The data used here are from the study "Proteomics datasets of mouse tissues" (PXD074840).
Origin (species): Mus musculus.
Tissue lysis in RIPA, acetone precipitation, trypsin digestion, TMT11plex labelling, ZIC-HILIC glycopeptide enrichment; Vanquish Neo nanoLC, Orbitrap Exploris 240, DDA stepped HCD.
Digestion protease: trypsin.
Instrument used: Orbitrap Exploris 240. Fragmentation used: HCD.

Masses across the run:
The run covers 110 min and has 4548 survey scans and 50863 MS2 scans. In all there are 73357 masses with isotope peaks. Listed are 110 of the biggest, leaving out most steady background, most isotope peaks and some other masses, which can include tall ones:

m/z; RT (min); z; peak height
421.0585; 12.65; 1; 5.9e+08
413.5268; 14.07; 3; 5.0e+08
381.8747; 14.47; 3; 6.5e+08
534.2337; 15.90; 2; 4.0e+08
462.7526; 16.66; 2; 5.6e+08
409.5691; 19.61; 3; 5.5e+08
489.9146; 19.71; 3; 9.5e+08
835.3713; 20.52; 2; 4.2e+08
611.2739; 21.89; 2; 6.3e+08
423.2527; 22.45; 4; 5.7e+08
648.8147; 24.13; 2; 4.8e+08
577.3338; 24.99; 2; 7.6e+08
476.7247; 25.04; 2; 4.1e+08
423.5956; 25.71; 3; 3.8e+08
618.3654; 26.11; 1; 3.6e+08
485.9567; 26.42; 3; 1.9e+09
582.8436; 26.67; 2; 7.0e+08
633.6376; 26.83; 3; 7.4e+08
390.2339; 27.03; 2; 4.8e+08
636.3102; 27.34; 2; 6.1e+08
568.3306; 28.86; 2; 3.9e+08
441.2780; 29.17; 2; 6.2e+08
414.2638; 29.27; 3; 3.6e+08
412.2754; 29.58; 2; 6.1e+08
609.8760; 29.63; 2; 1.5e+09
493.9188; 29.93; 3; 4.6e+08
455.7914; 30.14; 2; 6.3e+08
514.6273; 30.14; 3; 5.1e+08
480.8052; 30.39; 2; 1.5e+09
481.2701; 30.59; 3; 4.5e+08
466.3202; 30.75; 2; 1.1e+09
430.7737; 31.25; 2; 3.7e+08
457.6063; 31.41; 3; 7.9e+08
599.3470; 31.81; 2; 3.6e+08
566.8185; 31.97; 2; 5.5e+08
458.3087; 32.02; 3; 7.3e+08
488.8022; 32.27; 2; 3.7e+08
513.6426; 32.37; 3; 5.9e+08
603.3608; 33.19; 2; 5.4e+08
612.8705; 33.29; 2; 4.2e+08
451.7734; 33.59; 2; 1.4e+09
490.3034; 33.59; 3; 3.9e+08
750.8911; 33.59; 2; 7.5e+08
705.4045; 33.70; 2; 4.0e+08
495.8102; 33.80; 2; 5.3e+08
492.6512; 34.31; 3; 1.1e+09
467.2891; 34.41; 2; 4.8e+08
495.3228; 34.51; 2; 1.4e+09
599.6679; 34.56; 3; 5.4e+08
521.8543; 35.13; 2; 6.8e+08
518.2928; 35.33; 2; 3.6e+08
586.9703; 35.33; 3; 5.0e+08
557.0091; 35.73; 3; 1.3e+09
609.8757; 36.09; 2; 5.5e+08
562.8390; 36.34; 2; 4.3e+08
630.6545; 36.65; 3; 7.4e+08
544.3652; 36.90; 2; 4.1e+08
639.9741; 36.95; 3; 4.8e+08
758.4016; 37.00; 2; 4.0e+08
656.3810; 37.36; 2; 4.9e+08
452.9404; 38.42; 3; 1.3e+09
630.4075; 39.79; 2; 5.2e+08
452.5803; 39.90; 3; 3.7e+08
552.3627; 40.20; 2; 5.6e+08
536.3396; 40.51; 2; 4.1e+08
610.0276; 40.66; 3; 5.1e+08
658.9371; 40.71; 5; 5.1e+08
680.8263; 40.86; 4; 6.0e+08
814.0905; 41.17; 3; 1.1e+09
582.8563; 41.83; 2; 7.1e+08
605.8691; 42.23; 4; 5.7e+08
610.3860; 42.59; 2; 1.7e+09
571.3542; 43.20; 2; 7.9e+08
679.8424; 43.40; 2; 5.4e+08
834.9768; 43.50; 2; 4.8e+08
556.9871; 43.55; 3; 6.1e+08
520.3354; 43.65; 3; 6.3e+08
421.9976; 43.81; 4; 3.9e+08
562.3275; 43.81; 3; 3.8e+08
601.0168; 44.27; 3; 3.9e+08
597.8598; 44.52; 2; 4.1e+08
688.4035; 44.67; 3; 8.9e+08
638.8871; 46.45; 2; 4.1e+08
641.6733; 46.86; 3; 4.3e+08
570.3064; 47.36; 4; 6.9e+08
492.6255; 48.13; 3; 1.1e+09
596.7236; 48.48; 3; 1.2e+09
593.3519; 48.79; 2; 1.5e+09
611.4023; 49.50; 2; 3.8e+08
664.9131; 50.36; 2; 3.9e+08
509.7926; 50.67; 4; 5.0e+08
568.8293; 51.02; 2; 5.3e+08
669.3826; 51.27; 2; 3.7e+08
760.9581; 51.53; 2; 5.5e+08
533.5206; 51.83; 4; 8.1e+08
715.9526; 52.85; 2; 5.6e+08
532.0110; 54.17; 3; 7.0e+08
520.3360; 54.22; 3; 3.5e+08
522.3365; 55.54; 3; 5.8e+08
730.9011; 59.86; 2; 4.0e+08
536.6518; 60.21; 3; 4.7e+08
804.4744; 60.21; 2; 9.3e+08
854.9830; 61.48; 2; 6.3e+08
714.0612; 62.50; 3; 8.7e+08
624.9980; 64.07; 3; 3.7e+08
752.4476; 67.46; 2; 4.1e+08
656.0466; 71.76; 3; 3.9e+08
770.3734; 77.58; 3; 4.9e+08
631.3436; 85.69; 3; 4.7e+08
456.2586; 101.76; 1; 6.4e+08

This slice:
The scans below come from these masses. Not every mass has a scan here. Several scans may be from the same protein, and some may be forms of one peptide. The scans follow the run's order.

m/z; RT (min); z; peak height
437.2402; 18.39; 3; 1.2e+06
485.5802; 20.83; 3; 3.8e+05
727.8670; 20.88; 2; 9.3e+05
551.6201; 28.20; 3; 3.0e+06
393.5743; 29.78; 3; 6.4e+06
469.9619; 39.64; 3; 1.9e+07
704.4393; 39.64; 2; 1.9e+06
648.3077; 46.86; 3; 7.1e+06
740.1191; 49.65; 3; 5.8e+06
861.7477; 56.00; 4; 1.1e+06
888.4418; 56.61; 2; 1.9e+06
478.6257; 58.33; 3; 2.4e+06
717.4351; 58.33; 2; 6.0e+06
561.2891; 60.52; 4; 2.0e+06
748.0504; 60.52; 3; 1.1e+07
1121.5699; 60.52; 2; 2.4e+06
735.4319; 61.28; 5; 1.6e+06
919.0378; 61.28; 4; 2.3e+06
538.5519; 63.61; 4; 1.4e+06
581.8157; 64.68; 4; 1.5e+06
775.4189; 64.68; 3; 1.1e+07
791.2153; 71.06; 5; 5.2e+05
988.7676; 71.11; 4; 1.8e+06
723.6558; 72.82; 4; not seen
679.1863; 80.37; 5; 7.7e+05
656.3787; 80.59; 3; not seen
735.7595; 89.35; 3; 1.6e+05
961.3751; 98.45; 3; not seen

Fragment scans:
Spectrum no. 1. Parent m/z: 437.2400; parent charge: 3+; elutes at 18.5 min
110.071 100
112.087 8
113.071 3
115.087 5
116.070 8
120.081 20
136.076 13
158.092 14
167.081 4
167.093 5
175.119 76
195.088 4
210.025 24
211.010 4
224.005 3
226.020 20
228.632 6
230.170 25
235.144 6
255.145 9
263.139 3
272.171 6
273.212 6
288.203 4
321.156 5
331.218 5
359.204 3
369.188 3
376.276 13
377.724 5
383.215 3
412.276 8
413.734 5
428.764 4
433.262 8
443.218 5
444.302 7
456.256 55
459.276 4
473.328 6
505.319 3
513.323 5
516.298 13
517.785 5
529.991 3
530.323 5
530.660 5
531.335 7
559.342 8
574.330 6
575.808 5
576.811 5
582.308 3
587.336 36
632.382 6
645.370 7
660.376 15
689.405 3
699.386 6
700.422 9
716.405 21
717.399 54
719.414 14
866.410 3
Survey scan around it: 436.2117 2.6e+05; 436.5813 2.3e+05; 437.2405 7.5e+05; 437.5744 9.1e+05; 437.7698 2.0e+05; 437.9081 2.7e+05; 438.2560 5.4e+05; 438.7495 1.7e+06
Top hit: (tmt)-TISEGHPSPR
Confidence: very high, 99%
From: Arylsulfatase B (Arsb, P50429)
Matched peaks: Imm-H at 110.07, Imm-R-NH3 at 112.09, y1-NH3 at 158.09, int GH-CO at 167.09, y1 at 175.12, int GH at 195.09, y4++ at 228.63, tag ion at 230.17, y2-NH3 at 255.15, y2 at 272.17, b1 at 331.22, y3 at 359.20, b2 at 444.30, y4 at 456.26, b3-H2O at 513.32, b3 at 531.34, a4 at 632.38, b4 at 660.38, a5 at 689.41, b5-H2O at 699.39, b5 at 717.40, y8 at 866.41
Likely co-fragmented peptide: (tmt)-AASGALR (2+), giving y2 at 288.20, b3 at 459.28, b4 at 516.30, y6 at 574.33, b5 at 587.34, b6 at 700.42

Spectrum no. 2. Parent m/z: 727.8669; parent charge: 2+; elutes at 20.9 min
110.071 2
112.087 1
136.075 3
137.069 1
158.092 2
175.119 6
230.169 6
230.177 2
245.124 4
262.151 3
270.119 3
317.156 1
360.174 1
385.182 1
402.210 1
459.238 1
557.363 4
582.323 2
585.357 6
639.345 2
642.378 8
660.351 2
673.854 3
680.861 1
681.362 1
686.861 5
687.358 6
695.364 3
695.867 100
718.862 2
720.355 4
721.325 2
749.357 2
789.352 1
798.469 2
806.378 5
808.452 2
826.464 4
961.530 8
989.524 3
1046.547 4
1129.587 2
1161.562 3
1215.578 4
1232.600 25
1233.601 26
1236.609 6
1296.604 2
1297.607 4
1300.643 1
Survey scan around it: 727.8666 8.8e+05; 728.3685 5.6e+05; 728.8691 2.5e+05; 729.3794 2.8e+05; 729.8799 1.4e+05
Top hit: (ac)-ANK(tmt)GPSYGM(ox)SR
Confidence: very high, 99%
From: Transgelin (Tagln, P37804)
Matched peaks: Imm-R-NH3 at 112.09, Imm-Y at 136.08, y1-NH3 at 158.09, y1 at 175.12, tag ion at 230.17, y2-NH3 at 245.12, y2 at 262.15, y4-CH4SO at 402.21, a3 at 557.36, b3 at 585.36, b4 at 642.38, p-CH4SO++ at 695.87, p-H2O++ at 718.86, y7-CH4SO at 749.36, a6 at 798.47, y8-CH4SO at 806.38, b6-H2O at 808.45, b6 at 826.46, a7 at 961.53, b7 at 989.52, b8 at 1046.55, b9-CH4SO at 1129.59

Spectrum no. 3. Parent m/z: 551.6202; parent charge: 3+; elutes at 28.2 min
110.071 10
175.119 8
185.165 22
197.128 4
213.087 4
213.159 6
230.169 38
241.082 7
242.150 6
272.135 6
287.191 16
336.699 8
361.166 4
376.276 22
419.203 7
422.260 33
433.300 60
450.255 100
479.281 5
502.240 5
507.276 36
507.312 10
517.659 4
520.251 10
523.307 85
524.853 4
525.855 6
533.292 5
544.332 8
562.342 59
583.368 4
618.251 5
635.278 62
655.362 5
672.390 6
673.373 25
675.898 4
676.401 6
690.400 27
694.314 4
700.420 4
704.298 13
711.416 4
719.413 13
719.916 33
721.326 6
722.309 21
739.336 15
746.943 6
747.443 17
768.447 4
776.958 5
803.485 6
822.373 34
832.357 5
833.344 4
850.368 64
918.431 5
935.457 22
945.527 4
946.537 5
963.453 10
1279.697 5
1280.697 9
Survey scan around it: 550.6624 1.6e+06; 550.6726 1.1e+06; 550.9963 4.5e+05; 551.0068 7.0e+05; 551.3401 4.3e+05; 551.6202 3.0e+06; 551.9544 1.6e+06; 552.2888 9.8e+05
Top hit: RDFTDSQLQEGK(tmt)
Confidence: very high, 99%
From: Transgelin (Tagln, P37804)
Matched peaks: tag ion at 230.17, int QL at 242.15, b2 at 272.14, y4-H2O++ at 336.70, y1 at 376.28, b3 at 419.20, y2 at 433.30, b4-H2O at 502.24, b4 at 520.25, y3-H2O at 544.33, y3 at 562.34, b5-NH3 at 618.25, b5 at 635.28, y4-H2O at 672.39, y4-NH3 at 673.37, y4 at 690.40, a6 at 694.31, b6-H2O at 704.30, b6 at 722.31, y5 at 803.49, a7 at 822.37, b7-H2O at 832.36, b7-NH3 at 833.34, b7 at 850.37, a8 at 935.46, b8 at 963.45

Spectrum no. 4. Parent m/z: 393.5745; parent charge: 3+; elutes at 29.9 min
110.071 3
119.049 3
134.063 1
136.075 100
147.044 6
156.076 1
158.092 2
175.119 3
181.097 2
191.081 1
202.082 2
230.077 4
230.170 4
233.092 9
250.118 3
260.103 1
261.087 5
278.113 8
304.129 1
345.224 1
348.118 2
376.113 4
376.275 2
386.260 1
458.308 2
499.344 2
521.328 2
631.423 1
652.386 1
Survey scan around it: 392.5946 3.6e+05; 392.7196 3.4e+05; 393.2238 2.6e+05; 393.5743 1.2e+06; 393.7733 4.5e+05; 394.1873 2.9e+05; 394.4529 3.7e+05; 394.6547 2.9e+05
Top hit: YK(tmt)EALLGR
Confidence: low, 45%
From: Rho GDP-dissociation inhibitor 1 (Arhgdia, Q99PT1), if the peptide is right
Matched peaks: Imm-Y at 136.08, y1-NH3 at 158.09, y1 at 175.12, tag ion at 230.17, y3 at 345.22, y4 at 458.31, b2 at 521.33

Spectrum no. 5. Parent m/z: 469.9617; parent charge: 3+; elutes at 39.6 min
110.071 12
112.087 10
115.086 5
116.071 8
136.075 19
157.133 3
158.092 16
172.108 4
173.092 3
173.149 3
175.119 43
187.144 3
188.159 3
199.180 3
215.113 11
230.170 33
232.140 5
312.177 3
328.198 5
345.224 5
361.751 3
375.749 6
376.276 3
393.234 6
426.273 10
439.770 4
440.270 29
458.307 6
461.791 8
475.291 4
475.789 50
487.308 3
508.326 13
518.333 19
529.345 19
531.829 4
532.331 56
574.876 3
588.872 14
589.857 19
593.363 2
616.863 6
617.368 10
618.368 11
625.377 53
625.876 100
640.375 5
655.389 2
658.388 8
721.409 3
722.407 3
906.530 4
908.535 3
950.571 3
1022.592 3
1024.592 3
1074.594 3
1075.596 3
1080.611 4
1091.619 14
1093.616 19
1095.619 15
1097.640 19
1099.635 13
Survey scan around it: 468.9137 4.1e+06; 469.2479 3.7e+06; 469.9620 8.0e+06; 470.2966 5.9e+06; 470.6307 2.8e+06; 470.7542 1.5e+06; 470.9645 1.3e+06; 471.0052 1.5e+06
Top hit: (tmt)-YK(tmt)EALLGR
Confidence: very high, 99%
From: Rho GDP-dissociation inhibitor 1 (Arhgdia, Q99PT1)
Matched peaks: Imm-R-NH3 at 112.09, Imm-Y at 136.08, y1-NH3 at 158.09, y1 at 175.12, y2-NH3 at 215.11, tag ion at 230.17, y2 at 232.14, y3-NH3 at 328.20, y3 at 345.22, b2++ at 375.75, b1 at 393.23, b3++ at 440.27, y4 at 458.31, b4++ at 475.79, int K(tmt)E at 487.31, y7++ at 508.33, y5 at 529.35, b5++ at 532.33, b6++ at 588.87, y6-H2O at 640.38, y6 at 658.39, b4 at 950.57

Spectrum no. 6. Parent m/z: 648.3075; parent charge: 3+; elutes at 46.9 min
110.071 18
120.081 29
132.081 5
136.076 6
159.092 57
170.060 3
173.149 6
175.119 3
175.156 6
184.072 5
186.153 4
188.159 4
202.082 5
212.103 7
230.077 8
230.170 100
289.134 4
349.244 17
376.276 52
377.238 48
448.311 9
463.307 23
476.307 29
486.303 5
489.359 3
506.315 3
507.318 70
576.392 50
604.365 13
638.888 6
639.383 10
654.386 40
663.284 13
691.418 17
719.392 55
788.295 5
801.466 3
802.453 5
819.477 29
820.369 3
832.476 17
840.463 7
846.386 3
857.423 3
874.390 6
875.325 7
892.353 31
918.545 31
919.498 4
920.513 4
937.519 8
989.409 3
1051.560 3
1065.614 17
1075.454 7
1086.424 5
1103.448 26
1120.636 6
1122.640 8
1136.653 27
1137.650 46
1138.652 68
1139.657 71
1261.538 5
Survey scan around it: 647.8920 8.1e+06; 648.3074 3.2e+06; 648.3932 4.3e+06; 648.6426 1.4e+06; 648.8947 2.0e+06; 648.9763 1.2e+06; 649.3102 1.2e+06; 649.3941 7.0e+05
Top hit: NDGNYRGDPNWFMK(tmt)
Confidence: very high, 99%
From: Transgelin (Tagln, P37804)
Matched peaks: Imm-F at 120.08, Imm-Y at 136.08, Imm-W at 159.09, a2 at 202.08, b2 at 230.08, tag ion at 230.17, y1 at 376.28, y2 at 507.32, y3 at 654.39, y4 at 840.46, y12++ at 857.42, b8-NH3 at 875.33, b8 at 892.35, b9 at 989.41, y6 at 1051.56, a10 at 1075.45, b10-NH3 at 1086.42, b10 at 1103.45

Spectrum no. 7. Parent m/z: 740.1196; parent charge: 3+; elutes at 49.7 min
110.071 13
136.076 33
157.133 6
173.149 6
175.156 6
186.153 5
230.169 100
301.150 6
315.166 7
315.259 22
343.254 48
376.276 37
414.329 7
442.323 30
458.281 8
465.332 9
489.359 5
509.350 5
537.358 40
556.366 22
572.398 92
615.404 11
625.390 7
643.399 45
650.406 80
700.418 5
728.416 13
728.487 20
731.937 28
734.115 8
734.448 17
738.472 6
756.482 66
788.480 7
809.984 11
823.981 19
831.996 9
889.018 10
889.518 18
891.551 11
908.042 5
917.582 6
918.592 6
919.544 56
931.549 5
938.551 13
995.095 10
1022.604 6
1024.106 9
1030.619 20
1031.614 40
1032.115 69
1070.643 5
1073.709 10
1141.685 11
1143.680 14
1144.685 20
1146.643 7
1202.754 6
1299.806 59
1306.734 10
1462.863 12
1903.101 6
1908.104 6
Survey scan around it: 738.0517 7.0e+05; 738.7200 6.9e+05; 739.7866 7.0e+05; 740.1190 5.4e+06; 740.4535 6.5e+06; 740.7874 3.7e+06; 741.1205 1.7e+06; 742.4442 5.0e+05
Top hit: (tmt)-LVNSLYPEGSK(tmt)PVK(tmt)
Confidence: very high, 99%
From: Transgelin (Tagln, P37804)
Matched peaks: Imm-Y at 136.08, tag ion at 230.17, int VNS at 301.15, int NSL at 315.17, a1 at 315.26, b1 at 343.25, y1 at 376.28, a2 at 414.33, b2 at 442.32, y4++ at 465.33, y6++ at 537.36, b3 at 556.37, y3 at 572.40, a4 at 615.40, b4-H2O at 625.39, b4 at 643.40, y8++ at 650.41, int PEGSK(tmt) at 728.42, a5 at 728.49, y9++ at 731.94, p-H2O+++ at 734.12, p-NH3+++ at 734.45, b5-H2O at 738.47, b5 at 756.48, y10++ at 788.48, b11++ at 823.98, y11++ at 832.00, y12++ at 889.02, y12++ isotope at 889.52, a6 at 891.55, b6 at 919.54, y13++ at 938.55, y6 at 1073.71, y7 at 1202.75, y8 at 1299.81, y9 at 1462.86

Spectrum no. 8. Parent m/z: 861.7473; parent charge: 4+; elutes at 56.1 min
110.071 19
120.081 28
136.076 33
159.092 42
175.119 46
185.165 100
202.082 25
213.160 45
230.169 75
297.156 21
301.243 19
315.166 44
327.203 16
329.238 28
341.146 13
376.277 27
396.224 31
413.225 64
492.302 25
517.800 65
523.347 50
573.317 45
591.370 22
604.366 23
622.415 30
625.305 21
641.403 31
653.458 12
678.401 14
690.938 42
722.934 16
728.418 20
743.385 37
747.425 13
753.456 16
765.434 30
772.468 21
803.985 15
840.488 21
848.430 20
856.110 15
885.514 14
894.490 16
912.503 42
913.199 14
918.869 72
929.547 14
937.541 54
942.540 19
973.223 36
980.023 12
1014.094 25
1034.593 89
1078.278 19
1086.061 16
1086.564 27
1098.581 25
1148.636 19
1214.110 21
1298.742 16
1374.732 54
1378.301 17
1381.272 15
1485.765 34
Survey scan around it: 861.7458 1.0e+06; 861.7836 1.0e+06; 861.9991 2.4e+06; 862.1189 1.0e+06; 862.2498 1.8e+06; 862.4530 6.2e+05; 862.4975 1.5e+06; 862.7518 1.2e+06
Top hit: LVNSLYPEGSK(tmt)PVK(tmt)VPENPPSMVFK(tmt)
Confidence: very high, 99%
From: Transgelin (Tagln, P37804)
Matched peaks: Imm-F at 120.08, Imm-Y at 136.08, a2 at 185.17, int NS at 202.08, b2 at 213.16, tag ion at 230.17, int NSL-H2O at 297.16, int NSL at 315.17, b3 at 327.20, int PEN at 341.15, y1 at 376.28, b4-H2O at 396.22, y7++ at 517.80, y2 at 523.35, y3 at 622.42, int PVK(tmt)V at 653.46, int PEGSK(tmt) at 728.42, y4 at 753.46, y5 at 840.49, y19+++ at 918.87, y6 at 937.54, y20+++ at 973.22, y14++ at 1014.09, y7 at 1034.59, y8 at 1148.64, y10 at 1374.73

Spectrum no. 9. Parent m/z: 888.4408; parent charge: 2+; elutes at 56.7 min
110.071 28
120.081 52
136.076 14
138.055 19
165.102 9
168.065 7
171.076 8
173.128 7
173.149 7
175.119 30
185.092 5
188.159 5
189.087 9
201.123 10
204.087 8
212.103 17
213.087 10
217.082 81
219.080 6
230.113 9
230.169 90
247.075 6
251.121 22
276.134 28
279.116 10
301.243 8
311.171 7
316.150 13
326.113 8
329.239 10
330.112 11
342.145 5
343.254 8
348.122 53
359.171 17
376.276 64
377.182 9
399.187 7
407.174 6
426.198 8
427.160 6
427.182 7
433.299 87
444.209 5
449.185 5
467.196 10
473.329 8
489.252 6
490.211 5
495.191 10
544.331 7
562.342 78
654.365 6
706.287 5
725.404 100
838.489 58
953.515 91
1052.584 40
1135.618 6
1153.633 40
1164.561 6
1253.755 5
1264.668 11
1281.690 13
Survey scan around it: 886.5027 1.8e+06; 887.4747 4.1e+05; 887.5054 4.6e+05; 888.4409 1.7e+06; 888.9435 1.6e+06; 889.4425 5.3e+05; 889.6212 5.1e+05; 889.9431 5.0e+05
Top hit: TDMFQTVDLYEGK(tmt)
Confidence: very high, 99%
From: Transgelin (Tagln, P37804)
Matched peaks: Imm-F at 120.08, Imm-Y at 136.08, int TV-CO at 173.13, a2 at 189.09, int TV at 201.12, int QT-H2O at 212.10, b2 at 217.08, int DM-CO at 219.08, int QT at 230.11, tag ion at 230.17, int DM at 247.08, int MF-CO at 251.12, int FQ at 276.13, int MF at 279.12, int TVD at 316.15, b3-H2O at 330.11, b3 at 348.12, int FQT-H2O at 359.17, y1 at 376.28, int FQT at 377.18, int MFQ at 407.17, y2 at 433.30, int QTVD at 444.21, a4 at 467.20, b4 at 495.19, y3-H2O at 544.33, y3 at 562.34, b6-H2O at 706.29, y4 at 725.40, y5 at 838.49, y6 at 953.52, y7 at 1052.58, y8-H2O at 1135.62, y8 at 1153.63, y9-NH3 at 1264.67, y9 at 1281.69

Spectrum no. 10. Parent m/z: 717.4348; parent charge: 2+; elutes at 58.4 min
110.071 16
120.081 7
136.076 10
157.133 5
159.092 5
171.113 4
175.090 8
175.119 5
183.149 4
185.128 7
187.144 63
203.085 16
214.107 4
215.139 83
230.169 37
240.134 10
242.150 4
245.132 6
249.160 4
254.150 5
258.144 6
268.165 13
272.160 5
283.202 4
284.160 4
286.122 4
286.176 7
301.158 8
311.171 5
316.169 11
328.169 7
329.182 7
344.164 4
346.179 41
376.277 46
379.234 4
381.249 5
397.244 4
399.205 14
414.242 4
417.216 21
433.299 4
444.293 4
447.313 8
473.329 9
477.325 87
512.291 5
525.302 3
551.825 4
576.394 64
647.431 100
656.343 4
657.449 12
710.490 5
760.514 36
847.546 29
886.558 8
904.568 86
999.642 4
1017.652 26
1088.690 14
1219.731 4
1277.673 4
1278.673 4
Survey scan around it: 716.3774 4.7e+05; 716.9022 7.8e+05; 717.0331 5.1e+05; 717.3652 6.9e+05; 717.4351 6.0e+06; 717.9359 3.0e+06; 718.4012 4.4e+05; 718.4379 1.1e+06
Top hit: TLMALGSLAVTK(tmt)
Confidence: very high, 99%
From: Transgelin (Tagln, P37804)
Matched peaks: int AL-CO at 157.13, int LG at 171.11, int MA-CO at 175.09, int AL at 185.13, a2 at 187.14, int MA at 203.09, b2 at 215.14, tag ion at 230.17, int LGS-H2O at 240.13, int ALG at 242.15, int LM at 245.13, int SLA-H2O at 254.15, int LGS at 258.14, int SLA at 272.16, int LMA at 316.17, b3-H2O at 328.17, int ALGS at 329.18, b3 at 346.18, y1 at 376.28, b4-H2O at 399.21, b4 at 417.22, y2 at 477.33, b5-H2O at 512.29, y3 at 576.39, y4 at 647.43, b7-H2O at 656.34, y5 at 760.51, y6 at 847.55, y7-H2O at 886.56, y7 at 904.57, y8-H2O at 999.64, y8 at 1017.65, y9 at 1088.69, y10 at 1219.73

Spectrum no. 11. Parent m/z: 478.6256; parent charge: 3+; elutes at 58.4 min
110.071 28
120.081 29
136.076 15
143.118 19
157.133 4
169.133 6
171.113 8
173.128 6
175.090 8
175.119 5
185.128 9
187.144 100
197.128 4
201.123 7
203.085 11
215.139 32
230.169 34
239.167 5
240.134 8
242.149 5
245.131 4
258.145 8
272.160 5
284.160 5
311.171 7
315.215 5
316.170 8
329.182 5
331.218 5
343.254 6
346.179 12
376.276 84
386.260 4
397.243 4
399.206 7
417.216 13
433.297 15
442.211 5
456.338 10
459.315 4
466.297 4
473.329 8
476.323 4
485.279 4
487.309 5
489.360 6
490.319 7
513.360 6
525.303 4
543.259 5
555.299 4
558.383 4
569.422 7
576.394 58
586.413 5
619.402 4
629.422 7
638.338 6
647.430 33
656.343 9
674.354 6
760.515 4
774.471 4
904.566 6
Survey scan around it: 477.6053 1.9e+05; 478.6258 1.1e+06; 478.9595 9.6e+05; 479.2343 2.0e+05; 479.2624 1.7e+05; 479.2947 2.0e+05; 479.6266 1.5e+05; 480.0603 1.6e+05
Same neutral mass as scan 10, at another charge and at about the same time. Shared peaks include scan 10's b2, b3, b4, y1, y3, y4, y5 and y7.
Top hit: TLMALGSLAVTK(tmt)
Confidence: very high, 99%
From: Transgelin (Tagln, P37804)
Matched peaks: int LG-CO at 143.12, int AL-CO at 157.13, int LG at 171.11, int SL-CO at 173.13, int MA-CO at 175.09, int AL at 185.13, a2 at 187.14, b2-H2O at 197.13, int SL at 201.12, int MA at 203.09, b2 at 215.14, tag ion at 230.17, y2++ at 239.17, int LGS-H2O at 240.13, int ALG at 242.15, int LM at 245.13, int LGS at 258.15, int SLA at 272.16, y4-H2O++ at 315.22, int LMA at 316.17, int ALGS at 329.18, b3 at 346.18, y1 at 376.28, b4-H2O at 399.21, b4 at 417.22, y2-H2O at 459.32, y3-H2O at 558.38, y3 at 576.39, y4-H2O at 629.42, y4 at 647.43, b7-H2O at 656.34, b7 at 674.35, y5 at 760.52, y7 at 904.57

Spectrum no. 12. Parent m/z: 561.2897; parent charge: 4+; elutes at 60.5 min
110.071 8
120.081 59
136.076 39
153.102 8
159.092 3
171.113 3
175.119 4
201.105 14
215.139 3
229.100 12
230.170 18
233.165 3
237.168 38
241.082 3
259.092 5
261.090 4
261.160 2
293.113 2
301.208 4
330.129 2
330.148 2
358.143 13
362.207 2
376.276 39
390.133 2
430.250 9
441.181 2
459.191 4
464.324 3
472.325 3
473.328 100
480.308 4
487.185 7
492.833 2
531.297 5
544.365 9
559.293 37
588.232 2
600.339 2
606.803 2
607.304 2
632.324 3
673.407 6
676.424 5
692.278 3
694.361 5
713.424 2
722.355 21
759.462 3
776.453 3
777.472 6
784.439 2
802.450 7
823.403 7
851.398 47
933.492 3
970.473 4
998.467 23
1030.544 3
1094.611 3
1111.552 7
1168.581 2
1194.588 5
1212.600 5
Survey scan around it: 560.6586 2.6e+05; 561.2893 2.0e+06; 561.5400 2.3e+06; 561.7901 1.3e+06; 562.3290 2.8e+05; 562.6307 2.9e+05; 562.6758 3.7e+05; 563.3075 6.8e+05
Top hit: (tmt)-AEEYEFLTPMEEAPK(tmt)
Confidence: very high, 99%
From: Rho GDP-dissociation inhibitor 1 (Arhgdia, Q99PT1)
Matched peaks: Imm-F at 120.08, Imm-Y at 136.08, int PM-CO at 201.11, int LT at 215.14, int PM at 229.10, tag ion at 230.17, int FL-CO at 233.17, y2++ at 237.17, int EE-H2O at 241.08, int EE at 259.09, int ME at 261.09, int FL at 261.16, int EY at 293.11, b1 at 301.21, int EEA at 330.13, int TPM at 330.15, int PME at 358.14, int FLT at 362.21, y1 at 376.28, int MEE at 390.13, b2 at 430.25, int TPME at 459.19, y2 at 473.33, int PMEE at 487.19, a3 at 531.30, y3 at 544.37, b3 at 559.29, y4 at 673.41, a4 at 694.36, b4 at 722.36, y5-H2O at 784.44, y5 at 802.45, a5 at 823.40, b5 at 851.40, y6 at 933.49, a6 at 970.47, b6 at 998.47, y7 at 1030.54, b7 at 1111.55, b8-H2O at 1194.59, b8 at 1212.60

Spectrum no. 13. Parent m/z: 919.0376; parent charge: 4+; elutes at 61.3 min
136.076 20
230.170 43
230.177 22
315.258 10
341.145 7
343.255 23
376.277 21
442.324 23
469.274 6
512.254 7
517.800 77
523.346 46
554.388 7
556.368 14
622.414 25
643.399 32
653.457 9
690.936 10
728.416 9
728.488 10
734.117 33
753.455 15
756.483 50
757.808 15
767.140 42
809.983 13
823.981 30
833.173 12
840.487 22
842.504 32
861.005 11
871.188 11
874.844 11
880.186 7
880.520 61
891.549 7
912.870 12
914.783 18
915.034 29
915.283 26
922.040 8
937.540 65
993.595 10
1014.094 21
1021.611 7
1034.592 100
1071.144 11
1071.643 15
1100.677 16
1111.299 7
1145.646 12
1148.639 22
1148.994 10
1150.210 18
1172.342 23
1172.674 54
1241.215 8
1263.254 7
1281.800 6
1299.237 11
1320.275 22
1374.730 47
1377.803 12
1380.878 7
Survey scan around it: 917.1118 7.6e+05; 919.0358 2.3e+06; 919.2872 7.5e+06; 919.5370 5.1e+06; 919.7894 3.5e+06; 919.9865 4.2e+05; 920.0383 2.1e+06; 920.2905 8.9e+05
Relative to scan 8, this peptide measures about 229.16 Da heavier. The peaks in common include that scan's y4, y5, y6, y7, y7++, y8, y10 and y14++. Moved by the same mass: that scan's b2 to 442.32, b3 to 556.37.
Top hit: (tmt)-LVNSLYPEGSK(tmt)PVK(tmt)VPENPPSMVFK(tmt)
Confidence: very high, 99%
From: Transgelin (Tagln, P37804)
Matched peaks: Imm-Y at 136.08, tag ion at 230.17, a1 at 315.26, int PEN at 341.15, b1 at 343.26, y1 at 376.28, b2 at 442.32, y6++ at 469.27, int PPSMV at 512.25, y7++ at 517.80, y2 at 523.35, int K(tmt)PV at 554.39, b3 at 556.37, y3 at 622.41, b4 at 643.40, int PVK(tmt)V at 653.46, int PEGSK(tmt) at 728.42, a5 at 728.49, b14+++ at 734.12, y4 at 753.46, b5 at 756.48, b15+++ at 767.14, b11++ at 823.98, y5 at 840.49, b17+++ at 842.50, b18+++ at 880.52, b19+++ at 912.87, p-NH3++++ at 914.78, p-NH3++++ isotope at 915.03, p-NH3++++ 2nd isotope at 915.28, b13++ at 922.04, y6 at 937.54, y14++ at 1014.09, y7 at 1034.59, b14++ at 1100.68, b8 at 1145.65, y8 at 1148.64, b15++ at 1150.21, b17++ at 1263.25, b18++ at 1320.28, y10 at 1374.73, y19++ at 1377.80

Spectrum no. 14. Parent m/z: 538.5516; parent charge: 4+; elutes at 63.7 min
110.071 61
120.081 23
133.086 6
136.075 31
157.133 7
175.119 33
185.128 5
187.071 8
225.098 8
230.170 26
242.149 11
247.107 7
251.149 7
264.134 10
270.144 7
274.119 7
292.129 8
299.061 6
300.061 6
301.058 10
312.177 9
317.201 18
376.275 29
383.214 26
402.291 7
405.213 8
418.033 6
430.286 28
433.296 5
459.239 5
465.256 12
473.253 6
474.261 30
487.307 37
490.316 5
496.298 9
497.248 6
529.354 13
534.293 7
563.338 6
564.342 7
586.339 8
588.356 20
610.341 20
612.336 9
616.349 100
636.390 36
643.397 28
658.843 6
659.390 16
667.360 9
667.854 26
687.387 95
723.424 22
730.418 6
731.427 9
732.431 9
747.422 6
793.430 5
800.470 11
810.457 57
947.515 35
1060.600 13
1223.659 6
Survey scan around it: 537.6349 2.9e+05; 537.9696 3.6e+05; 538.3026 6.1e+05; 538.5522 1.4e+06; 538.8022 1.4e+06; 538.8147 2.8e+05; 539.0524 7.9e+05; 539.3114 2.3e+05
Top hit: (tmt)-SIGEAIQYLHSINIAHR
Confidence: very high, 99%
From: MAP kinase-activated protein kinase 2 (Mapkapk2, P49138)
Matched peaks: Imm-H at 110.07, Imm-Y at 136.08, int AI-CO at 157.13, y1 at 175.12, int AI at 185.13, int GE at 187.07, int HS at 225.10, tag ion at 230.17, int IQ at 242.15, int LH at 251.15, int QY-CO at 264.13, int QY at 292.13, y2 at 312.18, b1 at 317.20, y3 at 383.21, a2 at 402.29, int IQY at 405.21, b2 at 430.29, y8-H2O++ at 465.26, y8++ at 474.26, b3 at 487.31, y4 at 496.30, p-NH3++++ at 534.29, a4 at 588.36, y5 at 610.34, y10++ at 612.34, b4 at 616.35, a5 at 659.39, y11-H2O++ at 667.36, y11-NH3++ at 667.85, b5 at 687.39, y6 at 723.42, y7-NH3 at 793.43, b6 at 800.47, y7 at 810.46, y8 at 947.52, y9 at 1060.60, y10 at 1223.66

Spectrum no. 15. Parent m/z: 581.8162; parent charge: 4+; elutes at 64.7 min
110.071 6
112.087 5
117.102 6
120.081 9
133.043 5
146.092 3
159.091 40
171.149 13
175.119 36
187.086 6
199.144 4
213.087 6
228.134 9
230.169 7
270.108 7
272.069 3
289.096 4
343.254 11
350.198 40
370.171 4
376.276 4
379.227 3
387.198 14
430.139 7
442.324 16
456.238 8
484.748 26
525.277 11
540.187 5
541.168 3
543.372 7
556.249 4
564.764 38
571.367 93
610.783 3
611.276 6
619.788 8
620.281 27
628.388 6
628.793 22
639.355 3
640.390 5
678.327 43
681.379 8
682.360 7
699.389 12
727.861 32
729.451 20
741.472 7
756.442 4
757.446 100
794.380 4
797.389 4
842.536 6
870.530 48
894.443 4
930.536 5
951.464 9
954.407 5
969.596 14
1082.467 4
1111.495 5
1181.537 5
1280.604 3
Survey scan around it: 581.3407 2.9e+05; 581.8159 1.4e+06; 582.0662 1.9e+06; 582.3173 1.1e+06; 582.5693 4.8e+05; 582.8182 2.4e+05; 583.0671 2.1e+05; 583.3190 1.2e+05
Top hit: (tmt)-LVEWIVVQC(cam)GPDVGRPDR
Confidence: very high, 99%
From: Transgelin (Tagln, P37804)
Matched peaks: Imm-R-NH3 at 112.09, Imm-C(cam) at 133.04, Imm-W at 159.09, int VV-CO at 171.15, y1 at 175.12, int VV at 199.14, int PD at 213.09, int VQ at 228.13, tag ion at 230.17, int GPD at 270.11, int QC(cam) at 289.10, b1 at 343.25, y6++ at 350.20, y3-NH3 at 370.17, y3 at 387.20, int C(cam)GPD at 430.14, b2 at 442.32, y8++ at 456.24, y9++ at 484.75, int PDVGR at 525.28, a3 at 543.37, y10-NH3++ at 556.25, y10++ at 564.76, b3 at 571.37, y11-H2O++ at 619.79, y11-NH3++ at 620.28, y11++ at 628.79, y12++ at 678.33, y6-H2O at 681.38, y6-NH3 at 682.36, y6 at 699.39, y13++ at 727.86, a4 at 729.45, b4 at 757.45, y7-NH3 at 797.39, a5 at 842.54, b5 at 870.53, y8-NH3 at 894.44, y9-NH3 at 951.46, b6 at 969.60, y10-NH3 at 1111.50

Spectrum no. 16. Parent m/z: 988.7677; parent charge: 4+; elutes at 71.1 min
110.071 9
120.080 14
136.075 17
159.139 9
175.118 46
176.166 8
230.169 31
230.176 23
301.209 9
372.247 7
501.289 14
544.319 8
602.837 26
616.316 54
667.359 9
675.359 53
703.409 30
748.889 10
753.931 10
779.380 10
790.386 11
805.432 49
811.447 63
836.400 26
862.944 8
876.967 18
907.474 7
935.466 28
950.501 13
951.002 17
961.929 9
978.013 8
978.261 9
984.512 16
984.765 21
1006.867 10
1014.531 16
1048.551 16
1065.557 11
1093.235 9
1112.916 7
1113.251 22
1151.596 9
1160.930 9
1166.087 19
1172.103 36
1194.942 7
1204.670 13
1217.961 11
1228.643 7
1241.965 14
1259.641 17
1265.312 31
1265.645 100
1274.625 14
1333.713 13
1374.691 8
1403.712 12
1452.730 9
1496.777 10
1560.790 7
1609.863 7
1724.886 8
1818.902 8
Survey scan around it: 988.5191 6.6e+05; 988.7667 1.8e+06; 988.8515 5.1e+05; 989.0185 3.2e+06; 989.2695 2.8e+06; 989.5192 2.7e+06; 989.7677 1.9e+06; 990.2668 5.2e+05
Top hit: (tmt)-AAEDYGVIK(tmt)TDMFQTVDLYEGK(tmt)DMAAVQR
Confidence: very high, 99%
From: Transgelin (Tagln, P37804)
Matched peaks: Imm-F at 120.08, Imm-Y at 136.08, y1 at 175.12, tag ion at 230.17, b1 at 301.21, b2 at 372.25, b3 at 501.29, y5 at 544.32, y9++ at 602.84, b4 at 616.32, y10++ at 667.36, y6 at 675.36, b9++ at 703.41, y11++ at 748.89, b10++ at 753.93, b5 at 779.38, y7 at 790.39, y12++ at 805.43, b11++ at 811.45, b6 at 836.40, y13++ at 862.94, b12++ at 876.97, a7 at 907.47, b7 at 935.47, b13++ at 950.50, b13++ isotope at 951.00, p-NH3++++ at 984.51, p-NH3++++ isotope at 984.77, b14++ at 1014.53, b8 at 1048.55, b23+++ at 1093.24, y25+++ at 1112.92, y25+++ isotope at 1113.25, y18++ at 1166.09, b17++ at 1172.10, y9 at 1204.67, y28+++ at 1217.96, b18++ at 1228.64, y10 at 1333.71, b20++ at 1374.69, y11 at 1496.78, y12 at 1609.86, y13 at 1724.89

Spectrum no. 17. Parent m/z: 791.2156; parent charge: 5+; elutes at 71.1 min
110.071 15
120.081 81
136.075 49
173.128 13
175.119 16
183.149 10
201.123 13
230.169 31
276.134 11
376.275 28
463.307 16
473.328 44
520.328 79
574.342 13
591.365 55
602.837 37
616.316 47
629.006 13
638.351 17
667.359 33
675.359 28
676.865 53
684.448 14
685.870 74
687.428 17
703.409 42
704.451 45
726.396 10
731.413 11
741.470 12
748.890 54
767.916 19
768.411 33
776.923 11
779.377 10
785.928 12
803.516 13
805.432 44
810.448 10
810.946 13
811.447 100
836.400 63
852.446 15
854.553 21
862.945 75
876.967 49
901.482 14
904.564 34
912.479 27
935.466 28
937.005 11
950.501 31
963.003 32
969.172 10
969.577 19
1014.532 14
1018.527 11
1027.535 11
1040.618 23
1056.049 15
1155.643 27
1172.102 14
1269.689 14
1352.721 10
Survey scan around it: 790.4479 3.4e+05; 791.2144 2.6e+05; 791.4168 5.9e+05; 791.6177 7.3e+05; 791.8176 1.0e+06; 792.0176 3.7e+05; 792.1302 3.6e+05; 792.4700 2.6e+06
The same neutral mass as scan 16, in a different charge state and at about the same time. Recurring here: that scan's b17++, y1, y6, y9++, y10++, y11++, y12++ and y13++.
Top hit: (tmt)-AAEDYGVIK(tmt)TDMFQTVDLYEGK(tmt)DMAAVQR
Confidence: very high, 99%
From: Transgelin (Tagln, P37804)
Matched peaks: Imm-F at 120.08, Imm-Y at 136.08, int TV-CO at 173.13, y1 at 175.12, int TV at 201.12, tag ion at 230.17, int FQ at 276.13, int K(tmt)TD at 574.34, y9++ at 602.84, b4 at 616.32, y10++ at 667.36, y6 at 675.36, int IK(tmt)TD at 687.43, b9++ at 703.41, y11++ at 748.89, b5 at 779.38, y12++ at 805.43, b11++ at 811.45, b6 at 836.40, y13++ at 862.95, b12++ at 876.97, y14++ at 912.48, b7 at 935.47, b13++ at 950.50, y15++ at 963.00, b14++ at 1014.53, y16-NH3++ at 1018.53, b15-H2O++ at 1056.05, b17++ at 1172.10

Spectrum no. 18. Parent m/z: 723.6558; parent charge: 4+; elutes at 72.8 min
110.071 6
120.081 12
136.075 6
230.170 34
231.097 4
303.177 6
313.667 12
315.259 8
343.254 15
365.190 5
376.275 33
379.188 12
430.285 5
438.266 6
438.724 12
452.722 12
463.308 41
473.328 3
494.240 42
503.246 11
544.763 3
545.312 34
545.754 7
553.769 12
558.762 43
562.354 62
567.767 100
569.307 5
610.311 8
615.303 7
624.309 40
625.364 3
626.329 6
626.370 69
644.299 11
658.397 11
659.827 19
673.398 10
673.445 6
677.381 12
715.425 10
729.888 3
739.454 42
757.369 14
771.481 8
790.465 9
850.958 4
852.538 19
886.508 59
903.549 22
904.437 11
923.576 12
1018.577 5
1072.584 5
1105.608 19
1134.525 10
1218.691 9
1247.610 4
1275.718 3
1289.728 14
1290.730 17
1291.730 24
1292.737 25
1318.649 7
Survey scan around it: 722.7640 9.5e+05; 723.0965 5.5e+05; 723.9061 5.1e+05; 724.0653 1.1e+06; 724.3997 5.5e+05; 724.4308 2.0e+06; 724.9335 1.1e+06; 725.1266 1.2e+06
Top hit: (tmt)-AEQPHTFHPALLQFLVC(cam)PLSK(tmt)
Confidence: low, 60%
From: Protein preY, mitochondrial (Pyurf, Q9D1C3), if the peptide is right
Matched peaks: Imm-H at 110.07, Imm-F at 120.08, tag ion at 230.17, y1 at 376.28, b6-NH3++ at 438.72, y2 at 463.31, y4 at 673.45, b11++ at 729.89

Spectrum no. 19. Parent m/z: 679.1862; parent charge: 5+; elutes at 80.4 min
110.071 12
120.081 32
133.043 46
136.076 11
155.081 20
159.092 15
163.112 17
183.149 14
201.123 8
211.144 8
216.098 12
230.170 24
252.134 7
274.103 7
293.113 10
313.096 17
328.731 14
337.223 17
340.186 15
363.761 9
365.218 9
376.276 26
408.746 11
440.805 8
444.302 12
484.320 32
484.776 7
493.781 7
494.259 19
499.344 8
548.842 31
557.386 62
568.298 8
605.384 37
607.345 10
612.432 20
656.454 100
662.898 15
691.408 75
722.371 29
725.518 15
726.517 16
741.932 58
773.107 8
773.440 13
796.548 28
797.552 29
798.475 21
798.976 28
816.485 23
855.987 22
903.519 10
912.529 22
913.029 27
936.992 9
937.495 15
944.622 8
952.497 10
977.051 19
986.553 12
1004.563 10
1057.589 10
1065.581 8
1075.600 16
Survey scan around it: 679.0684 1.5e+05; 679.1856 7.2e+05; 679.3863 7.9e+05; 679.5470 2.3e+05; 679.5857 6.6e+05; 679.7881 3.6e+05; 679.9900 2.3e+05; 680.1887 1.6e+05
Top hit: (tmt)-LTLVC(cam)STAPGPLELDLTGDLESFK(tmt)K(tmt)
Confidence: very high, 99%
From: Rho GDP-dissociation inhibitor 1 (Arhgdia, Q99PT1)
Matched peaks: Imm-F at 120.08, Imm-C(cam) at 133.04, int PG at 155.08, int PL-CO at 183.15, int PL at 211.14, tag ion at 230.17, int PGP at 252.13, int TGD at 274.10, int PLE at 340.19, int PGPL at 365.22, y1 at 376.28, y3++ at 440.81, b2 at 444.30, y4++ at 484.32, int PGPLE at 494.26, y5++ at 548.84, b3 at 557.39, int PLELD at 568.30, y6++ at 605.38, int PGPLEL at 607.35, b4 at 656.45, y7++ at 662.90, y8++ at 691.41, y9++ at 741.93, y17+++ at 773.11, y17+++ isotope at 773.44, y10++ at 798.48, y10++ isotope at 798.98, b5 at 816.49, y11++ at 855.99, b6 at 903.52, y12++ at 912.53, y12++ isotope at 913.03, y13++ at 977.05, b7-H2O at 986.55, b7 at 1004.56, b8-H2O at 1057.59, b8 at 1075.60

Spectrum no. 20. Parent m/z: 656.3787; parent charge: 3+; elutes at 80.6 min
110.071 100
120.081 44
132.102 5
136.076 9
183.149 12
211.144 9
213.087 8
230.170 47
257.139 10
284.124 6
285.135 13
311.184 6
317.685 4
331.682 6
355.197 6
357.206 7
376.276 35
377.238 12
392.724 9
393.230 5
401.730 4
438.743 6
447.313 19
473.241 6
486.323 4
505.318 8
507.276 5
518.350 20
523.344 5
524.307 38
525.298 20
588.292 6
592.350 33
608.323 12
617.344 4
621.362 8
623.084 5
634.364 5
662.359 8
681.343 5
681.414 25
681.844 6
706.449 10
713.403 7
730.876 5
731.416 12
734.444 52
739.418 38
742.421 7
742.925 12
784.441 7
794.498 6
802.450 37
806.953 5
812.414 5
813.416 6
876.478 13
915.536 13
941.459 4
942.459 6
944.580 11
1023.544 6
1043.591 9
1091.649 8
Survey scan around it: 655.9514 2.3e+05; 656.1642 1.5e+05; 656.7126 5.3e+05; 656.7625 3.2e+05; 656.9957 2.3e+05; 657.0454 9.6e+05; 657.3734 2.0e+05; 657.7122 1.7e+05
Top hit: (tmt)-FFPIPIFHFSEK(tmt)
Confidence: very high, 99%
From: Complement component C6 (C6, E9Q6D8)
Matched peaks: Imm-H at 110.07, Imm-F at 120.08, int PI-CO at 183.15, int PI at 211.14, tag ion at 230.17, int FH-CO at 257.14, int FH at 285.14, y1 at 376.28, b1 at 377.24, y5++ at 438.74, y2 at 505.32, b2 at 524.31, y3 at 592.35, y8++ at 617.34, b3 at 621.36, a4 at 706.45, y10-H2O++ at 713.40, b4 at 734.44, y4 at 739.42, y5 at 876.48, b6 at 944.58, y6 at 1023.54, b7 at 1091.65

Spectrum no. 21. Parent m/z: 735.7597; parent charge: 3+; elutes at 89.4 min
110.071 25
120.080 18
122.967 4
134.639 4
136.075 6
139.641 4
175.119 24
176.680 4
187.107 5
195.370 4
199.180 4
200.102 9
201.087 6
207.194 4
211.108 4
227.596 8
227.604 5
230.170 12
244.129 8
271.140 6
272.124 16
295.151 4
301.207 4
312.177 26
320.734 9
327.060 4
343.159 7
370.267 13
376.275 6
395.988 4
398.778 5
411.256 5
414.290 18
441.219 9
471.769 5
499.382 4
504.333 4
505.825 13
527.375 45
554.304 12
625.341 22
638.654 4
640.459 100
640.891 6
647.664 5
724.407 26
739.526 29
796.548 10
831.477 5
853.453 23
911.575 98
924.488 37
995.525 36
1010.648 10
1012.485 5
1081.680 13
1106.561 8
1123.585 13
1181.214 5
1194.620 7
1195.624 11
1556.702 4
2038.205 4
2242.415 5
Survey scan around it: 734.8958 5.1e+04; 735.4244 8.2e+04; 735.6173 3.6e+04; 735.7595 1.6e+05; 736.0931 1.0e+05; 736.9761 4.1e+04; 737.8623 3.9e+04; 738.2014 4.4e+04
Top hit: not identified

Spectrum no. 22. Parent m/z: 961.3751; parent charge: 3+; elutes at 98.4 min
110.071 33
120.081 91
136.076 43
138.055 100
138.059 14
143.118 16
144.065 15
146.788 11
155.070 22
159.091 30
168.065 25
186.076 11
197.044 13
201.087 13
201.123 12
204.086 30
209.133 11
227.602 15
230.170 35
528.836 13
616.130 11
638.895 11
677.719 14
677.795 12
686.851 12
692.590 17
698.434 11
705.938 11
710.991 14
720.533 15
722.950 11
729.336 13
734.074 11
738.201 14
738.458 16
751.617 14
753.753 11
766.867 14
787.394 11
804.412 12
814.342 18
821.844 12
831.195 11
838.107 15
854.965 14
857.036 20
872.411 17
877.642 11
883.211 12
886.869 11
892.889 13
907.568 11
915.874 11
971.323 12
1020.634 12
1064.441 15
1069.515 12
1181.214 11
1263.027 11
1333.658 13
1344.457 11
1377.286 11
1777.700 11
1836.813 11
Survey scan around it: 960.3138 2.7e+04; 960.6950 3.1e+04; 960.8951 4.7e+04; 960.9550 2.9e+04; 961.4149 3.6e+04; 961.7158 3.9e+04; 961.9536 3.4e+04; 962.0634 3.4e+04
Top hit: unassigned

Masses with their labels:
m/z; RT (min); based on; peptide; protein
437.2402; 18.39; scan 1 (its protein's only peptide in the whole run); (tmt)-TISEGHPSPR; Arsb (rests on one peptide)
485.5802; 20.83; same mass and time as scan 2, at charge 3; (ac)-ANK(tmt)GPSYGM(ox)SR; Tagln
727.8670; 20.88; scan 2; (ac)-ANK(tmt)GPSYGM(ox)SR; Tagln
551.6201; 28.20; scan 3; RDFTDSQLQEGK(tmt); Tagln
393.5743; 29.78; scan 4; YK(tmt)EALLGR (only a guess); Arhgdia, if the peptide is right
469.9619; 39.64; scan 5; (tmt)-YK(tmt)EALLGR; Arhgdia
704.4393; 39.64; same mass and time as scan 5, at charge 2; (tmt)-YK(tmt)EALLGR; Arhgdia
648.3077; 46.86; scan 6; NDGNYRGDPNWFMK(tmt); Tagln
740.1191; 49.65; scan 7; (tmt)-LVNSLYPEGSK(tmt)PVK(tmt); Tagln
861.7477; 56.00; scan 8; LVNSLYPEGSK(tmt)PVK(tmt)VPENPPSMVFK(tmt); Tagln
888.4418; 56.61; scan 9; TDMFQTVDLYEGK(tmt); Tagln
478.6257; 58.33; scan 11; TLMALGSLAVTK(tmt); Tagln
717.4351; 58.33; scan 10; TLMALGSLAVTK(tmt); Tagln
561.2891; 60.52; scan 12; (tmt)-AEEYEFLTPMEEAPK(tmt); Arhgdia
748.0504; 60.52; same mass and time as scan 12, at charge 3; (tmt)-AEEYEFLTPMEEAPK(tmt); Arhgdia
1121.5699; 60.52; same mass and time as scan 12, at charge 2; (tmt)-AEEYEFLTPMEEAPK(tmt); Arhgdia
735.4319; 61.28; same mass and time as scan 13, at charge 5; (tmt)-LVNSLYPEGSK(tmt)PVK(tmt)VPENPPSMVFK(tmt); Tagln
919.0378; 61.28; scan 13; (tmt)-LVNSLYPEGSK(tmt)PVK(tmt)VPENPPSMVFK(tmt); Tagln
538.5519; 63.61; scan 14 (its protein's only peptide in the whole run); (tmt)-SIGEAIQYLHSINIAHR; Mapkapk2 (rests on one peptide)
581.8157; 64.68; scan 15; (tmt)-LVEWIVVQC(cam)GPDVGRPDR; Tagln
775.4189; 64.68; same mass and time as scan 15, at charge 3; (tmt)-LVEWIVVQC(cam)GPDVGRPDR; Tagln
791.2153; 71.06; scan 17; (tmt)-AAEDYGVIK(tmt)TDMFQTVDLYEGK(tmt)DMAAVQR; Tagln
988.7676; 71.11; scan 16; (tmt)-AAEDYGVIK(tmt)TDMFQTVDLYEGK(tmt)DMAAVQR; Tagln
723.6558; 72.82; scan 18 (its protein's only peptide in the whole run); (tmt)-AEQPHTFHPALLQFLVC(cam)PLSK(tmt) (uncertain); Pyurf, if the peptide is right (rests on one peptide)
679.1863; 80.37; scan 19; (tmt)-LTLVC(cam)STAPGPLELDLTGDLESFK(tmt)K(tmt); Arhgdia
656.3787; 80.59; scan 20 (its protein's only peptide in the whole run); (tmt)-FFPIPIFHFSEK(tmt); C6 (rests on one peptide)
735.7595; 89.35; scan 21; unknown; -
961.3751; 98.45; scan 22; unknown; -

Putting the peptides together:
- Scans 2, 3, 6, 7, 8, 9, 10, 11, 13, 15, 16 and 17: 9 peptides of Transgelin (Tagln, P37804). These scans cover residues 2-12, 30-47, 65-89, 100-154 and 161-172 of its 201 residues.
- Scans 5, 12 and 19: 3 peptides of Rho GDP-dissociation inhibitor 1 (Arhgdia, Q99PT1). These scans cover residues 51-58, 75-99 and 153-167 of its 204 residues. Scan 4 may belong here too.